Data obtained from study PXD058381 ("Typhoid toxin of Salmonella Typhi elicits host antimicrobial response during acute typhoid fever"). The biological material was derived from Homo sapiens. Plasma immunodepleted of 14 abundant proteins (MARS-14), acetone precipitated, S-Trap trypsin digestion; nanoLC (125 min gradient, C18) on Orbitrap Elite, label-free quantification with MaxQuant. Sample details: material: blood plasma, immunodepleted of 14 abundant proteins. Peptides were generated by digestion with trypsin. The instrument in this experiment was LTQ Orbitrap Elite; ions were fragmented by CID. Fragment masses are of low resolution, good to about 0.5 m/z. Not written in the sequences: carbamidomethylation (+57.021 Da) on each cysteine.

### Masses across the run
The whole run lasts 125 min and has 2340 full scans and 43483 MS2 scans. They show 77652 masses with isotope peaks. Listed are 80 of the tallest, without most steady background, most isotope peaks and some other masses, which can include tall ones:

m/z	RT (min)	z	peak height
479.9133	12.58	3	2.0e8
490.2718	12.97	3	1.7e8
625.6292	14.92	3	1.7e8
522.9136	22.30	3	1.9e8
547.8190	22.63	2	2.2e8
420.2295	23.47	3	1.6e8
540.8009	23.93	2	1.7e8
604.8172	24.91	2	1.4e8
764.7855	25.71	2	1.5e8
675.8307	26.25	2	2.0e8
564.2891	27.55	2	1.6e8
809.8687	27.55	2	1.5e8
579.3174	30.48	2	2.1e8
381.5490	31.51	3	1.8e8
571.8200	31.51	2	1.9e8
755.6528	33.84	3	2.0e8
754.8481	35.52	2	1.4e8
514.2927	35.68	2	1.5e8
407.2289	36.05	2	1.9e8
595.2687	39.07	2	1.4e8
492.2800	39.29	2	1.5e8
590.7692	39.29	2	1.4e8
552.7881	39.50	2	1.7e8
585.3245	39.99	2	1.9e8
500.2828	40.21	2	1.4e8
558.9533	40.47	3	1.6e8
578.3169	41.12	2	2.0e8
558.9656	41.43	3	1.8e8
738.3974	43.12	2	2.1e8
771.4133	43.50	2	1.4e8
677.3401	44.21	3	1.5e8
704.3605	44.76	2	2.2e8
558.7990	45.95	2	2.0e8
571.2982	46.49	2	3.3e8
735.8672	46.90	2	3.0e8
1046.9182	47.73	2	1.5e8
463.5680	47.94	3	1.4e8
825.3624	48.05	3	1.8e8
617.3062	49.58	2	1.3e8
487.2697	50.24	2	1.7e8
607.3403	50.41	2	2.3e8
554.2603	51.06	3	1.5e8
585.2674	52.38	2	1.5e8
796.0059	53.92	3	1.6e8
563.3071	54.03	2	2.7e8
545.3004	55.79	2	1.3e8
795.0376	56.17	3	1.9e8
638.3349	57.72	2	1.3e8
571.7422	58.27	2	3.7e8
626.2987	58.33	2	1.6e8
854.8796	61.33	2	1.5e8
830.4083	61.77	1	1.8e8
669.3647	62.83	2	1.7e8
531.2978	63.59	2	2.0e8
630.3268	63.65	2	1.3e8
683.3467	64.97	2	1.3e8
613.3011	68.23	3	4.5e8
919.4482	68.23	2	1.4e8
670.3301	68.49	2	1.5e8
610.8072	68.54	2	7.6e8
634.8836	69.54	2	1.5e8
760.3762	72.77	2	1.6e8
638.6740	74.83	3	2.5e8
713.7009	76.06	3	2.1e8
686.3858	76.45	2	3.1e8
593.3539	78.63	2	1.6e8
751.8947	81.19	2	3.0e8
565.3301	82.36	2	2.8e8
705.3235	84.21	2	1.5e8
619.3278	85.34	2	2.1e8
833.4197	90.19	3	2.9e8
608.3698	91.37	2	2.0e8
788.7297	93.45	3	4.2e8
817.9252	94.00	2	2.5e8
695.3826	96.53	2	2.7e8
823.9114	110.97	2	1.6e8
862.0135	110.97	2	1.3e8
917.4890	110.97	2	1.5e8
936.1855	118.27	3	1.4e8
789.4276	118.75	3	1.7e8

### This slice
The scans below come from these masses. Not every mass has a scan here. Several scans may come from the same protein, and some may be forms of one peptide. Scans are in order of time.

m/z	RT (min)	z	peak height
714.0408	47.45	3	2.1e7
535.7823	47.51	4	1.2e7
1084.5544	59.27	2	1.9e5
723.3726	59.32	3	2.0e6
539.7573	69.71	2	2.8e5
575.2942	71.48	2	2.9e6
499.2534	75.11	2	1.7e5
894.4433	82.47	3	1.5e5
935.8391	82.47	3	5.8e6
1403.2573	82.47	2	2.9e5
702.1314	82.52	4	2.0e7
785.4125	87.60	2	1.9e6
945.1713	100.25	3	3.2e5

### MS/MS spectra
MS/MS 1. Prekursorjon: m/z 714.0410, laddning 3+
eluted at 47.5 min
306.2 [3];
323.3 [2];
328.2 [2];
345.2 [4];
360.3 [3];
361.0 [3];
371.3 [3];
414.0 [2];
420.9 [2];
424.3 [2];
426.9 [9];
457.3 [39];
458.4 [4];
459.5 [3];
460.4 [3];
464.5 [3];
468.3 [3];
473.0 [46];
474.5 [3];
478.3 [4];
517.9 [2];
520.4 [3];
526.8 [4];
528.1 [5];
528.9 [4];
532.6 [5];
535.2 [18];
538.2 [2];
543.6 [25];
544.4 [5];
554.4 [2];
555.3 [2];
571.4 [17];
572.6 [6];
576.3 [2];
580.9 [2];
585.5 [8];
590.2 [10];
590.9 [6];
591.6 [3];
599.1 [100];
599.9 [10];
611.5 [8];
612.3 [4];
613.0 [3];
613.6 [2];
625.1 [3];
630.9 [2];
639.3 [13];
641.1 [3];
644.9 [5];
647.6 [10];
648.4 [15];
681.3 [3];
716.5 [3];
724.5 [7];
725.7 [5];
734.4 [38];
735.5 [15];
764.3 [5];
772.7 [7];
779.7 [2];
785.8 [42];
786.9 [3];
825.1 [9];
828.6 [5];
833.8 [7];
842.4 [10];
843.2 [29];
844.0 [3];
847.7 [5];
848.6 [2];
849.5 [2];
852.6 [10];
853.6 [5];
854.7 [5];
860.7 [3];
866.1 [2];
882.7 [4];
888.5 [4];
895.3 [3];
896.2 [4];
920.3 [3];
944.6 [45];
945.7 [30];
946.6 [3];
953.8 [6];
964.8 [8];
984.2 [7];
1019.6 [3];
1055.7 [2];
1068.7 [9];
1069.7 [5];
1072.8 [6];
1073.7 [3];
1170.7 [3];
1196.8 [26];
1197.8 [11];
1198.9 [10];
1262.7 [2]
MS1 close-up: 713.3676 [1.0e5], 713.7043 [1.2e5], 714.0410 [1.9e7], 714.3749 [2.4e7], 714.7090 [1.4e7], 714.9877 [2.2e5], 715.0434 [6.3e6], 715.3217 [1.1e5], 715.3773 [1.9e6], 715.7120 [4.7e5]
Best hit: RGHLFLQTDQPIYNPGQR
Chance of being right: 99%
Runners-up: none in contention
From: Complement C4-A (C4A, P0C0L4) (or a close relative)
Identified fragments: b10 2+ (599.1), y8 2+ (473.0), y8 (944.6), b13 2+ (785.8), y4 (457.3), y6 (734.4), y8 13C (945.7), b10 (1196.8), b9 2+ (535.2), y5 (571.4), y6 13C (735.5), b10 13C (1197.8), b7 (852.6), b10-H2O 2+ (590.2), b14 2+ (842.4), b11 2+ (647.6), b9 (1068.7), b7 2+ (426.9), b5 (611.5), b6 (724.5), y5 13C (572.6), y7 (847.7), y11 2+ (644.9), b7 13C (853.6), b9 13C (1069.7), y4 13C (458.4), y3 (360.3), y6-H2O (716.5), y7 13C (848.6), a3 (323.3)

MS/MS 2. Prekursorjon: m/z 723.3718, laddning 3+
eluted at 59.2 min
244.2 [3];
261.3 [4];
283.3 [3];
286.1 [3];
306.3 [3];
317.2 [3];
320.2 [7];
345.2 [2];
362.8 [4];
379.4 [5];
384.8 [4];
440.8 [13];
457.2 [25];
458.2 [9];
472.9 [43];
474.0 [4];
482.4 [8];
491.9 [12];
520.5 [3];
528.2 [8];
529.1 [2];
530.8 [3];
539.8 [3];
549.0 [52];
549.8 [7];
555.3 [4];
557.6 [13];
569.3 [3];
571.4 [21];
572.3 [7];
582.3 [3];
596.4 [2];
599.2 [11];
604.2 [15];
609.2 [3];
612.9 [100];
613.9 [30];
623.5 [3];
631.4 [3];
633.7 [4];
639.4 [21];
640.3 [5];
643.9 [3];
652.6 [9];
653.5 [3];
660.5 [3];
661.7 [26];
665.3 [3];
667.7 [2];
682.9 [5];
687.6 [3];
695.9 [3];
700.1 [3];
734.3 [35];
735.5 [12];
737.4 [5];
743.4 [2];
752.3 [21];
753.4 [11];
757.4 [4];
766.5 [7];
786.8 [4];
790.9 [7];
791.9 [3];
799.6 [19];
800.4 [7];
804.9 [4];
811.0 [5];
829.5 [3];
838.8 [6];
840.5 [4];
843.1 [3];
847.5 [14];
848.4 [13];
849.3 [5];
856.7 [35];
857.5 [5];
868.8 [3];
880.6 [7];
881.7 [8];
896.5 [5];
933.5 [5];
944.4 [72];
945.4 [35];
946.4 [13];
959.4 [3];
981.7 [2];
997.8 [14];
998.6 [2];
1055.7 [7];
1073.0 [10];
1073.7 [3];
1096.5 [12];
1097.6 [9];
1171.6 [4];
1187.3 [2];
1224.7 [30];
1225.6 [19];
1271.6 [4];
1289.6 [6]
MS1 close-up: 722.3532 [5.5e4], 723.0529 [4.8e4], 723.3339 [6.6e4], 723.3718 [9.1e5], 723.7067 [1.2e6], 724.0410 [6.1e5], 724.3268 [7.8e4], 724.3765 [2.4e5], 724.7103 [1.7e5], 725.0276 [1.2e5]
Compared with scan 1, the neutral mass is about 27.99 Da heavier. Shared peaks include that scan's y4, y5, y6, y8 and y8 2+. Moved by the same mass, divided by the ion's charge: scan 1's b5 to 639.4, b6 to 752.3, b7 to 880.6, b7 2+ to 440.8, b9 to 1096.5.
Best hit: (fo)-RGHLFLQTDQPIYNPGQR
Chance of being right: 85%
Runners-up: none in contention
From: Complement C4-A (C4A, P0C0L4) (or a close relative)
Identified fragments: b10 2+ (612.9), y8 (944.4), b9 2+ (549.0), y8 2+ (472.9), y6 (734.3), y8 13C (945.4), b14 2+ (856.7), b10 (1224.7), b11 2+ (661.7), y4 (457.2), y5 (571.4), b5 (639.4), b6 (752.3), b10 13C (1225.6), b13 2+ (799.6), y7 or b14-H2O 2+ (847.5), b17 2+ (997.8), b7 2+ (440.8), b9 (1096.5), y6 13C (735.5), b6 13C (753.4), y4 13C (458.2), b9 13C (1097.6), y5 13C (572.3), b7 (880.6), b16 2+ (933.5), b5 13C (640.3)

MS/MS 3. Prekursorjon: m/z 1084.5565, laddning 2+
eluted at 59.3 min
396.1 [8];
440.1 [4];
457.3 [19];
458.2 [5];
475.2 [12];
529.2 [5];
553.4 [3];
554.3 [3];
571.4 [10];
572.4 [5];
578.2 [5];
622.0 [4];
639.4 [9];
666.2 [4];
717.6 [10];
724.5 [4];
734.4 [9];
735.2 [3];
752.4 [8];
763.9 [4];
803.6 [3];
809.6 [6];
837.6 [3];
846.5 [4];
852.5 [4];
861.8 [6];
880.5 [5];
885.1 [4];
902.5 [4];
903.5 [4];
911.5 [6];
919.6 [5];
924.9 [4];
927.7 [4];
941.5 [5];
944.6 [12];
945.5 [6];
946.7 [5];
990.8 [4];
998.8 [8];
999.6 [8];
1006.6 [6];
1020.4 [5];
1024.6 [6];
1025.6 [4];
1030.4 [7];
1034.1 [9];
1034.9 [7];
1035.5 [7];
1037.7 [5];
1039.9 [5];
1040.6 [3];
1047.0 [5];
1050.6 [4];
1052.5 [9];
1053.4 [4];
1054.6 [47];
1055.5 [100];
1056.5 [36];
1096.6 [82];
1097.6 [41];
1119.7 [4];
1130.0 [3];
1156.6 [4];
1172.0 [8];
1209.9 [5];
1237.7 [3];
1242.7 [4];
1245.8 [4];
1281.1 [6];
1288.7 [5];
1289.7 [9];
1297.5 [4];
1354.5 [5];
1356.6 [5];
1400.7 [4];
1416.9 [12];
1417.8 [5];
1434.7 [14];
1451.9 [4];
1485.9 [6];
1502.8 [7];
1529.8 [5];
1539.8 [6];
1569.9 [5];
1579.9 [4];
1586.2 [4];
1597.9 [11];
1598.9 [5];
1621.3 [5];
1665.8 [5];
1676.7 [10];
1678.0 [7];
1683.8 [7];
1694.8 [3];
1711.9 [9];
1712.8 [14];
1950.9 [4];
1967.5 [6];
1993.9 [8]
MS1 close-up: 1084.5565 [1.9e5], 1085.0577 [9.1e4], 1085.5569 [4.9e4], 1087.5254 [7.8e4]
Best hit: (fo)-RGHLFLQTDQPIYNPGQR
Chance of being right: 40%
Runners-up: none in contention
From: Complement C4-A (C4A, P0C0L4) (or a close relative), if the peptide is right
Identified fragments: y9-NH3 (1055.5), b9 (1096.6), y9-H2O (1054.6), b9 13C (1097.6), y9-NH3 13C (1056.5), y4 (457.3), b12 (1434.7), b4-NH3 (475.2), y8 (944.6), y12 or b12-H2O (1416.9), b13 (1597.9), y14 (1676.7), y5 (571.4), b14 (1711.9), b5 (639.4), y6 or b6-H2O (734.4), b6 (752.4), b17 (1993.9), y8 13C (945.5), a13 (1569.9), b7 (880.5), y4 13C (458.2), y5 13C (572.4), b13 13C (1598.9), y13 (1529.8), y11 (1288.7), a7 (852.5), a6 (724.5), b13-H2O (1579.9), b14-NH3 (1694.8), y5-H2O (553.4)

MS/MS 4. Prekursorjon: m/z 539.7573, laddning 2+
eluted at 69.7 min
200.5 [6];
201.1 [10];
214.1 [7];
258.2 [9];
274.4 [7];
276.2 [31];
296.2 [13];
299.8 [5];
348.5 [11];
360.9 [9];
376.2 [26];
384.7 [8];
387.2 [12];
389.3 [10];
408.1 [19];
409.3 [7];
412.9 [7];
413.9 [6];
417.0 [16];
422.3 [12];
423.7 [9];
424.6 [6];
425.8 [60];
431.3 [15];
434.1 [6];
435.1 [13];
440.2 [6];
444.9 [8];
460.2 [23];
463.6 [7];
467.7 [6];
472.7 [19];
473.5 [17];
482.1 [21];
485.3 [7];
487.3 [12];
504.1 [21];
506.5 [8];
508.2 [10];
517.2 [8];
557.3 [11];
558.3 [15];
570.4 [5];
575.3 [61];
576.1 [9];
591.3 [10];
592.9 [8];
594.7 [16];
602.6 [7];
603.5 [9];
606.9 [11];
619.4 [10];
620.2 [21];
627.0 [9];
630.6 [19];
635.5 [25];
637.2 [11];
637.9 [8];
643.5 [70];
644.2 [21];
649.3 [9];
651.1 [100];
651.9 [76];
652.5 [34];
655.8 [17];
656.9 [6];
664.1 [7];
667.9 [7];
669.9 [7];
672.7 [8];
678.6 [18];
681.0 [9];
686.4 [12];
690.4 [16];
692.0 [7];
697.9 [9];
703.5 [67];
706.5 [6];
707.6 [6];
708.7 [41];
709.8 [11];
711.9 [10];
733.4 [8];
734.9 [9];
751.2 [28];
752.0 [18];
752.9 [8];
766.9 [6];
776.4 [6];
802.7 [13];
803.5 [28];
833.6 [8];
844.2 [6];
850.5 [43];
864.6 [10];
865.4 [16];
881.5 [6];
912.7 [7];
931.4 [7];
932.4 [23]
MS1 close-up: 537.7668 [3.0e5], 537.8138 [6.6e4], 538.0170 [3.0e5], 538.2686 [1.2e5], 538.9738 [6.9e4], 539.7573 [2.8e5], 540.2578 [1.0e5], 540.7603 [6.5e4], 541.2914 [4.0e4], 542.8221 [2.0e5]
Best hit: (fo)-AEFQDALEK
Chance of being right: 85%
Runners-up: none in contention
From: Complement C4-A (C4A, P0C0L4) (or a close relative)
Identified fragments: y6 (703.5), y5 (575.3), y7 2+ (425.8), y7 (850.5), y2 (276.2), b7 (803.5), b3 (376.2), y4 (460.2), b8 (932.4), b4 (504.1), b6 (690.4), b5 (619.4), a2 (201.1), y3 (389.3), y2-H2O (258.2)

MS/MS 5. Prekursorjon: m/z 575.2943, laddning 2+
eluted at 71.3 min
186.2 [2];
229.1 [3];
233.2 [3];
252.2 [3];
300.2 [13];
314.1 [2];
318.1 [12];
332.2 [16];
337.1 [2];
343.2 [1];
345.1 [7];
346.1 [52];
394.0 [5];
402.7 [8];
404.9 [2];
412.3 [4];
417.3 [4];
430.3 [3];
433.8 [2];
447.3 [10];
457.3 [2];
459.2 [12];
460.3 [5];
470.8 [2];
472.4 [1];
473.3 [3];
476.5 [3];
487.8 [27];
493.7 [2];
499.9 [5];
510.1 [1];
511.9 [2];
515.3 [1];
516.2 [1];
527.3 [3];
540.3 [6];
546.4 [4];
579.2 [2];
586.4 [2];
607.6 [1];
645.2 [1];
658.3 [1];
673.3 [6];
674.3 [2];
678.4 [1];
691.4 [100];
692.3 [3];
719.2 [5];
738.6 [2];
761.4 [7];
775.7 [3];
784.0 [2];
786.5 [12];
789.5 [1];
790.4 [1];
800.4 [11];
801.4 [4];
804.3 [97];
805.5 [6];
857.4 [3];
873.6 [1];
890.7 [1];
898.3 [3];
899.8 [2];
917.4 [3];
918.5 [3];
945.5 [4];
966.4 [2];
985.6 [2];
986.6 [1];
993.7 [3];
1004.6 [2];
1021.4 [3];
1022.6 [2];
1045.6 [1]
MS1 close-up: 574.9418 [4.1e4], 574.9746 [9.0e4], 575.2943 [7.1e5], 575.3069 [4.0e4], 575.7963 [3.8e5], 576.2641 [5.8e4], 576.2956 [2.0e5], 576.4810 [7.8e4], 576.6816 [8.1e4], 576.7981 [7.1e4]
Best hit: (fo)-FGLLDEDGKK
Chance of being right: 90%
Runners-up: none in contention
From: Complement C4-A (C4A, P0C0L4) (or a close relative)
Identified fragments: y6 (691.4), y7 (804.3), b3 (346.1), y9 2+ (487.8), y3 (332.2), y7-H2O (786.5), b4 (459.2), a3 (318.1), b7-H2O (800.4), y4 (447.3), y7 2+ (402.7), y6-H2O (673.3), b4 13C (460.3), b7-H2O 13C (801.4), b2 (233.2), b8-H2O (857.4), y4-NH3 (430.3), y6 13C (692.3), y8 (917.4)

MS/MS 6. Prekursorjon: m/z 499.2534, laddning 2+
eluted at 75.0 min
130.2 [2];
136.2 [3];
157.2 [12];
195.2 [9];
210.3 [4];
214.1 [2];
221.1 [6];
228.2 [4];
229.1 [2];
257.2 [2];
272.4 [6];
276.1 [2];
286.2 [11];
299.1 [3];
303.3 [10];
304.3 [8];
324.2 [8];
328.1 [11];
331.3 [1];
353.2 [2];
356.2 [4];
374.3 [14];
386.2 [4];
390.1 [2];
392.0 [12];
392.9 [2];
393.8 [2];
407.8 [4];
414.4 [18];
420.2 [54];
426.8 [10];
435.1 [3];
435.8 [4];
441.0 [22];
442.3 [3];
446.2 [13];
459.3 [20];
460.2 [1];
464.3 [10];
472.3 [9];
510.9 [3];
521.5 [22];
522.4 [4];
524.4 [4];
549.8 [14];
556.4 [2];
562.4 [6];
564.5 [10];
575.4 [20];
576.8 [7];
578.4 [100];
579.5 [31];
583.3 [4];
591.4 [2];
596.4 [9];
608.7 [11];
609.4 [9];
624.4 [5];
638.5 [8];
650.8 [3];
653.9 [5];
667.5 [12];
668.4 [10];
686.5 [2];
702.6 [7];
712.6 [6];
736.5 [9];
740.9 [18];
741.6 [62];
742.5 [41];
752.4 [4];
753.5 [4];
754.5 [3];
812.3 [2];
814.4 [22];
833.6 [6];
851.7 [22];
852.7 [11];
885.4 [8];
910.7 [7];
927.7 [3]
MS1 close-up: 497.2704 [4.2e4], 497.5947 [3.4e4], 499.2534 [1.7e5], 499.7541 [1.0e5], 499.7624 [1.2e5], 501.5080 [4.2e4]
Best hit: (fo)-VEYGFQVK
Chance of being right: 90%
Runners-up: none in contention
From: Complement C4-A (C4A, P0C0L4) (or a close relative)
Identified fragments: y5 (578.4), y6 (741.6), b3 (420.2), y5 13C (579.5), y4 (521.5), b4-H2O (459.3), y3 (374.3), b7-H2O (833.6), b5 (624.4), y3-H2O (356.2), y7 2+ (435.8), y2-H2O (228.2), b6 (752.4), y4 13C (522.4), Y immonium (136.2), y1-NH3 (130.2), b4-H2O 13C (460.2)

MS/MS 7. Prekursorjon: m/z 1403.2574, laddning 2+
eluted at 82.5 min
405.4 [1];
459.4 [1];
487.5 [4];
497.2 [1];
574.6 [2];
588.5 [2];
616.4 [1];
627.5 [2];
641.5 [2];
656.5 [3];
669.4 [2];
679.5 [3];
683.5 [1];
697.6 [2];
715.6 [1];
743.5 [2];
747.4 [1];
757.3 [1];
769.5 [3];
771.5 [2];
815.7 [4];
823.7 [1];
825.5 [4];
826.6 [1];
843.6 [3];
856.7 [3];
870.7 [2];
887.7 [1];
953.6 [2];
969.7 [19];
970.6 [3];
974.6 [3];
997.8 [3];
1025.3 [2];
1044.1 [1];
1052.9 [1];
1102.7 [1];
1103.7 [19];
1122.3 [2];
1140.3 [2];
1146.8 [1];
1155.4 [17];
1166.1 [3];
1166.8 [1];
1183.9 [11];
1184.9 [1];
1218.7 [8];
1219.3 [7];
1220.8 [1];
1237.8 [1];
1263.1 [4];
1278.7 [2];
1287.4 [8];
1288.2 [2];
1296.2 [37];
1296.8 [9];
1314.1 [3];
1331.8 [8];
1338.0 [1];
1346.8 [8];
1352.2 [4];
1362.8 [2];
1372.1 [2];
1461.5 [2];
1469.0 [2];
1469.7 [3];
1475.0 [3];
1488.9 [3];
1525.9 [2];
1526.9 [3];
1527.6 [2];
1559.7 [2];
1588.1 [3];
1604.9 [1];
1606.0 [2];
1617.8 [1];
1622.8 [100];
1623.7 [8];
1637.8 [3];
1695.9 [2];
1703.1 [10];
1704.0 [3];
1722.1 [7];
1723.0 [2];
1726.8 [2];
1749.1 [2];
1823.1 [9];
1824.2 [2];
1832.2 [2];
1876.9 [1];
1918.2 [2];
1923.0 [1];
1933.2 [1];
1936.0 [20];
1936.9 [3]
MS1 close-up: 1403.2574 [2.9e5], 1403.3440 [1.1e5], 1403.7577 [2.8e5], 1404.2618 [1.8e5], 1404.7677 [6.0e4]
Best hit: ITPGKPYILTVPGHLDEMQLDIQAR
Chance of being right: 99%
Runners-up: none in contention
From: Complement C4-A (C4A, P0C0L4) (or a close relative)
Identified fragments: y14 (1622.8), y23 2+ (1296.2), y17 (1936.0), y9 (1103.7), y20 2+ (1155.4), b11 (1183.9), b16 (1703.1), y16 (1823.1), y11 (1331.8), y23-H2O 2+ (1287.4), y24 2+ (1346.8), y14 13C (1623.7), y10 (1218.7), y21 2+ (1219.3), y15 (1722.1), y7-H2O (825.5), y4 (487.5), y7 (843.6), y8 (974.6), b15 (1588.1), y17 13C (1936.9), b14 (1475.0), y14-NH3 (1606.0), b8 (870.7), y16 13C (1824.2), y15 13C (1723.0), b11 13C (1184.9)

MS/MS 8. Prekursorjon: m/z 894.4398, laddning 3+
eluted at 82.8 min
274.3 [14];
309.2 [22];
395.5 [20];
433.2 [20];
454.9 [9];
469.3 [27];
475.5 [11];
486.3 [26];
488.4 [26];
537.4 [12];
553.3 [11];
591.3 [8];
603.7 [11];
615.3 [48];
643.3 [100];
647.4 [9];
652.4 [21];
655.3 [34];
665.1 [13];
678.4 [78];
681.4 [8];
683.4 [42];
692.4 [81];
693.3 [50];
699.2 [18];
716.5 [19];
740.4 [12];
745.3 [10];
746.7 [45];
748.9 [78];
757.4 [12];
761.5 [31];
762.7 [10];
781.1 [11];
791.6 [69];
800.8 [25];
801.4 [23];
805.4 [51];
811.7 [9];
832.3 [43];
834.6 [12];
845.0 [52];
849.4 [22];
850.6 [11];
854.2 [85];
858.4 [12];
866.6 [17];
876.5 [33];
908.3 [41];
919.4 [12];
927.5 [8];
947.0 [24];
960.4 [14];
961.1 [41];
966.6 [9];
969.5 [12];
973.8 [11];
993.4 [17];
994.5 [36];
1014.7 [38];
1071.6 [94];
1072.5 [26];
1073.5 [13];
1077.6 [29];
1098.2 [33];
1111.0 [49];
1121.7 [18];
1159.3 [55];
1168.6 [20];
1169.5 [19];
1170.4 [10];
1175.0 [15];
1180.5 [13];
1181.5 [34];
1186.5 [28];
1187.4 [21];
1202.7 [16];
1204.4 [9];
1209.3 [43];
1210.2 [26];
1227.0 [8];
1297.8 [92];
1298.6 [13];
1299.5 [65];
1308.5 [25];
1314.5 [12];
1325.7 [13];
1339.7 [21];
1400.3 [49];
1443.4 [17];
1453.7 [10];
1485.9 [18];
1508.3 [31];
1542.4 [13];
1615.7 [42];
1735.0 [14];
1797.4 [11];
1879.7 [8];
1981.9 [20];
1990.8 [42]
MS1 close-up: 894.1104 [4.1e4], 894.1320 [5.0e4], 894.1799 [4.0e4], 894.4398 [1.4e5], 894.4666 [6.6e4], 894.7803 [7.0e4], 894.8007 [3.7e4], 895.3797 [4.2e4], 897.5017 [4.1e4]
Best hit: YVSHFETEGPHVLLYFDSVPTSR selected as M+1
Chance of being right: 80%
Runners-up: YVSHFETEGPHVLLYFDSVPTSR(cit) - 5%
From: Complement C4-A (C4A, P0C0L4) (or a close relative)
Identified fragments, assuming the first: b11 2+ (643.3), y9 (1071.6), y11 (1297.8), b12 2+ (692.4), b13 2+ (748.9), b14 2+ (805.4), b19 2+ (1111.0), y18 3+ or b12-H2O 2+ (683.4), y8 (908.3), y7 (761.5), b4-H2O (469.3), y9 13C (1072.5), y12 2+ (699.2), b8 (993.4), b16 2+ (960.4), y11 13C (1298.6), y7 13C (762.7), y8 2+ (454.9)

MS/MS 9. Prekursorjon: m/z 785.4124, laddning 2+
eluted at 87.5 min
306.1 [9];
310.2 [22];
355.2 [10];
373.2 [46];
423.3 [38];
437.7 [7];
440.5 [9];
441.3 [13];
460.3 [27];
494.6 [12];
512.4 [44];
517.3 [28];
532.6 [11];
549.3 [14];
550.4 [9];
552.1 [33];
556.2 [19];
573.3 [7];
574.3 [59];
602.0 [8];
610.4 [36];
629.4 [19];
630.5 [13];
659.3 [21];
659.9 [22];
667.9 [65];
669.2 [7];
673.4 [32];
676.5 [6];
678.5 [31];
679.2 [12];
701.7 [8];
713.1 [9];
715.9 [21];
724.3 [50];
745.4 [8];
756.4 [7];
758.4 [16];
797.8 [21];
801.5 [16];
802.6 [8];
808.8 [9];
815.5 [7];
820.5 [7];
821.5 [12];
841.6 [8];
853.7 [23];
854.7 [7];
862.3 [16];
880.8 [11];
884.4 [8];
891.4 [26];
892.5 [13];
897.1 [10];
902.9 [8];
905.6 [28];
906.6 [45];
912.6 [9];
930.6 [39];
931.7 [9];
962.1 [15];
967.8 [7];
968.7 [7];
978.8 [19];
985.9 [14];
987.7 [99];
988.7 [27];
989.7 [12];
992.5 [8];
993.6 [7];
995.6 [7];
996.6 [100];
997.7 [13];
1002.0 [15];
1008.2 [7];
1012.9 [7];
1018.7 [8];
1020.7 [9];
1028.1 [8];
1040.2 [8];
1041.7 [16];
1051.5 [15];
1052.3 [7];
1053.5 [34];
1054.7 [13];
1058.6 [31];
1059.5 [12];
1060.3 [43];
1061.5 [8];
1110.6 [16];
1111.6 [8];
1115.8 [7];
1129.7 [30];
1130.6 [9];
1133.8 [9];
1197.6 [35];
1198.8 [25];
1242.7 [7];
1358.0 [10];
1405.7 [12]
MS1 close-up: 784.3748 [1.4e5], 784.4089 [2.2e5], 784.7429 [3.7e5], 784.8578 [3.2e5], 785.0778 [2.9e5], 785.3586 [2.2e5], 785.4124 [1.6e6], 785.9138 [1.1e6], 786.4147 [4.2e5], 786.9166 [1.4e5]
Best hit: (fo)-VLSLAQEQVGGSPEK
Chance of being right: 85%
Runners-up: none in contention
From: Complement C4-A (C4A, P0C0L4) (or a close relative)
Identified fragments: b9 (996.6), y6 (574.3), y3 (373.2), b5 (512.4), y9 (930.6), b4-H2O (423.3), b12 (1197.6), b10 (1053.5), y7 (673.4), y10 (1058.6), y11 (1129.7), y5 (517.3), y4 (460.3), b12 13C (1198.8), b3-H2O (310.2), y8 (801.5), b11 (1110.6), b10 13C (1054.7), b9 13C (997.7), b4 (441.3), b14-H2O (1405.7), y10 13C (1059.5), y3-H2O (355.2), y11 13C (1130.6), y9 13C (931.7), b11 13C (1111.6), y8 13C (802.6), y12 (1242.7)

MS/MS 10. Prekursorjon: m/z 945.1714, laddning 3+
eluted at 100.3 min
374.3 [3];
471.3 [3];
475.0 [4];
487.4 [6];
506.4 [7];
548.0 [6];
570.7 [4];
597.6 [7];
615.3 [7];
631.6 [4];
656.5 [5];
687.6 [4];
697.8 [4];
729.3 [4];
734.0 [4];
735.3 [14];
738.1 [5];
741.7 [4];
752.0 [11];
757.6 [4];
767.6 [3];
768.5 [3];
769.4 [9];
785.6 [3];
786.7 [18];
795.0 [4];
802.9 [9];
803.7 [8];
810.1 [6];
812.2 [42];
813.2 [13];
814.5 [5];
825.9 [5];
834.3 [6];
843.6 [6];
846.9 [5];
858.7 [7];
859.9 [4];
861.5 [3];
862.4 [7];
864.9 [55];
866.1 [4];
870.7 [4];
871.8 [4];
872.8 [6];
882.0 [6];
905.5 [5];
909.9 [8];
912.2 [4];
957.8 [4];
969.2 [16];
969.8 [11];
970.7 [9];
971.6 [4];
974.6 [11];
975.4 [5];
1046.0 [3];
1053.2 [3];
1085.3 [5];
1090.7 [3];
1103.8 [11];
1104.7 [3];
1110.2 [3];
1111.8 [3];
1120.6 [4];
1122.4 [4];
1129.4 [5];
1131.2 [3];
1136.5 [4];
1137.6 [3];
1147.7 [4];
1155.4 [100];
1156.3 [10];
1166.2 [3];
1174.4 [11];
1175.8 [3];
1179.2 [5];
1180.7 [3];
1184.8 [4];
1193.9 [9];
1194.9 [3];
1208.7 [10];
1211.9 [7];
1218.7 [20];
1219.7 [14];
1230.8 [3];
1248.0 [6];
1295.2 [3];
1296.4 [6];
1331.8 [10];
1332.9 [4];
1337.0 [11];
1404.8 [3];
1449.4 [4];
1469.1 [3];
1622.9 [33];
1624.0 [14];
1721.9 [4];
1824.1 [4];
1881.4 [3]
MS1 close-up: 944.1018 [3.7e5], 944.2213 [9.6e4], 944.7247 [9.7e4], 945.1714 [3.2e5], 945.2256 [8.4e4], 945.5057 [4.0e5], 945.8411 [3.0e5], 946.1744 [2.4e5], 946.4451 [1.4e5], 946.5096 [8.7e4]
Compared with scan 7, this peptide measures about 27.99 Da heavier. Shared peaks include that scan's y7, y8, y9, y10, y11, y14, y20 2+ and y23 2+. Moved by the same mass: scan 7's b11 to 1211.9.
Best hit: (fo)-ITPGKPYILTVPGHLDEMQLDIQAR
Chance of being right: 85%
Runners-up: none in contention
From: Complement C4-A (C4A, P0C0L4) (or a close relative)
Identified fragments: y20 2+ (1155.4), y23 3+ (864.9), y14 2+ (812.2), y14 (1622.9), y10 (1218.7), y14 13C (1624.0), y10 13C (1219.7), y12 2+ (735.3), y8 (974.6), b14 2+ (752.0), b21 2+ (1174.4), y9 (1103.8), y11 (1331.8), b11-H2O (1193.9), b11 (1211.9), b9 2+ (506.4), y7 (843.6), y4 (487.4), y23 2+ (1296.4), a7 (757.6), y11 13C (1332.9), y16 2+ (912.2), b11-H2O 13C (1194.9), y15 2+ (861.5), y9 13C (1104.7), y3 (374.3), b22 2+ (1230.8), b7-NH3 (768.5), b7 (785.6), b7-H2O (767.6)

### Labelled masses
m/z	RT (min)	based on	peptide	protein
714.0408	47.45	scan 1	RGHLFLQTDQPIYNPGQR	C4A (or a close relative)
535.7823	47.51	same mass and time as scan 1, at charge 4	RGHLFLQTDQPIYNPGQR	C4A (or a close relative)
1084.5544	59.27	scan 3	(fo)-RGHLFLQTDQPIYNPGQR (only a guess)	C4A (or a close relative), if the peptide is right
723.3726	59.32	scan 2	(fo)-RGHLFLQTDQPIYNPGQR	C4A (or a close relative)
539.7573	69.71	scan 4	(fo)-AEFQDALEK	C4A (or a close relative)
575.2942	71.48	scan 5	(fo)-FGLLDEDGKK	C4A (or a close relative)
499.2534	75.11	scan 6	(fo)-VEYGFQVK	C4A (or a close relative)
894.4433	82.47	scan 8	YVSHFETEGPHVLLYFDSVPTSR selected as M+1 (uncertain)	C4A (or a close relative)
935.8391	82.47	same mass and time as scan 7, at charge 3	ITPGKPYILTVPGHLDEMQLDIQAR	C4A (or a close relative)
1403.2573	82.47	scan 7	ITPGKPYILTVPGHLDEMQLDIQAR	C4A (or a close relative)
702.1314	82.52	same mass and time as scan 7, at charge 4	ITPGKPYILTVPGHLDEMQLDIQAR	C4A (or a close relative)
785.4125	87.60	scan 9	(fo)-VLSLAQEQVGGSPEK	C4A (or a close relative)
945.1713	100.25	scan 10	(fo)-ITPGKPYILTVPGHLDEMQLDIQAR	C4A (or a close relative)

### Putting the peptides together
- Scans 1, 2, 4, 5, 6, 7, 8, 9 and 10: 7 peptides of Complement C4-A (C4A, P0C0L4). These scans cover residues 138-155, 245-269, 284-293, 317-325, 1085-1099, 1511-1533 and 1623-1630 of its 1744 residues. Each could also come from a close relative. Scan 3 may belong here too.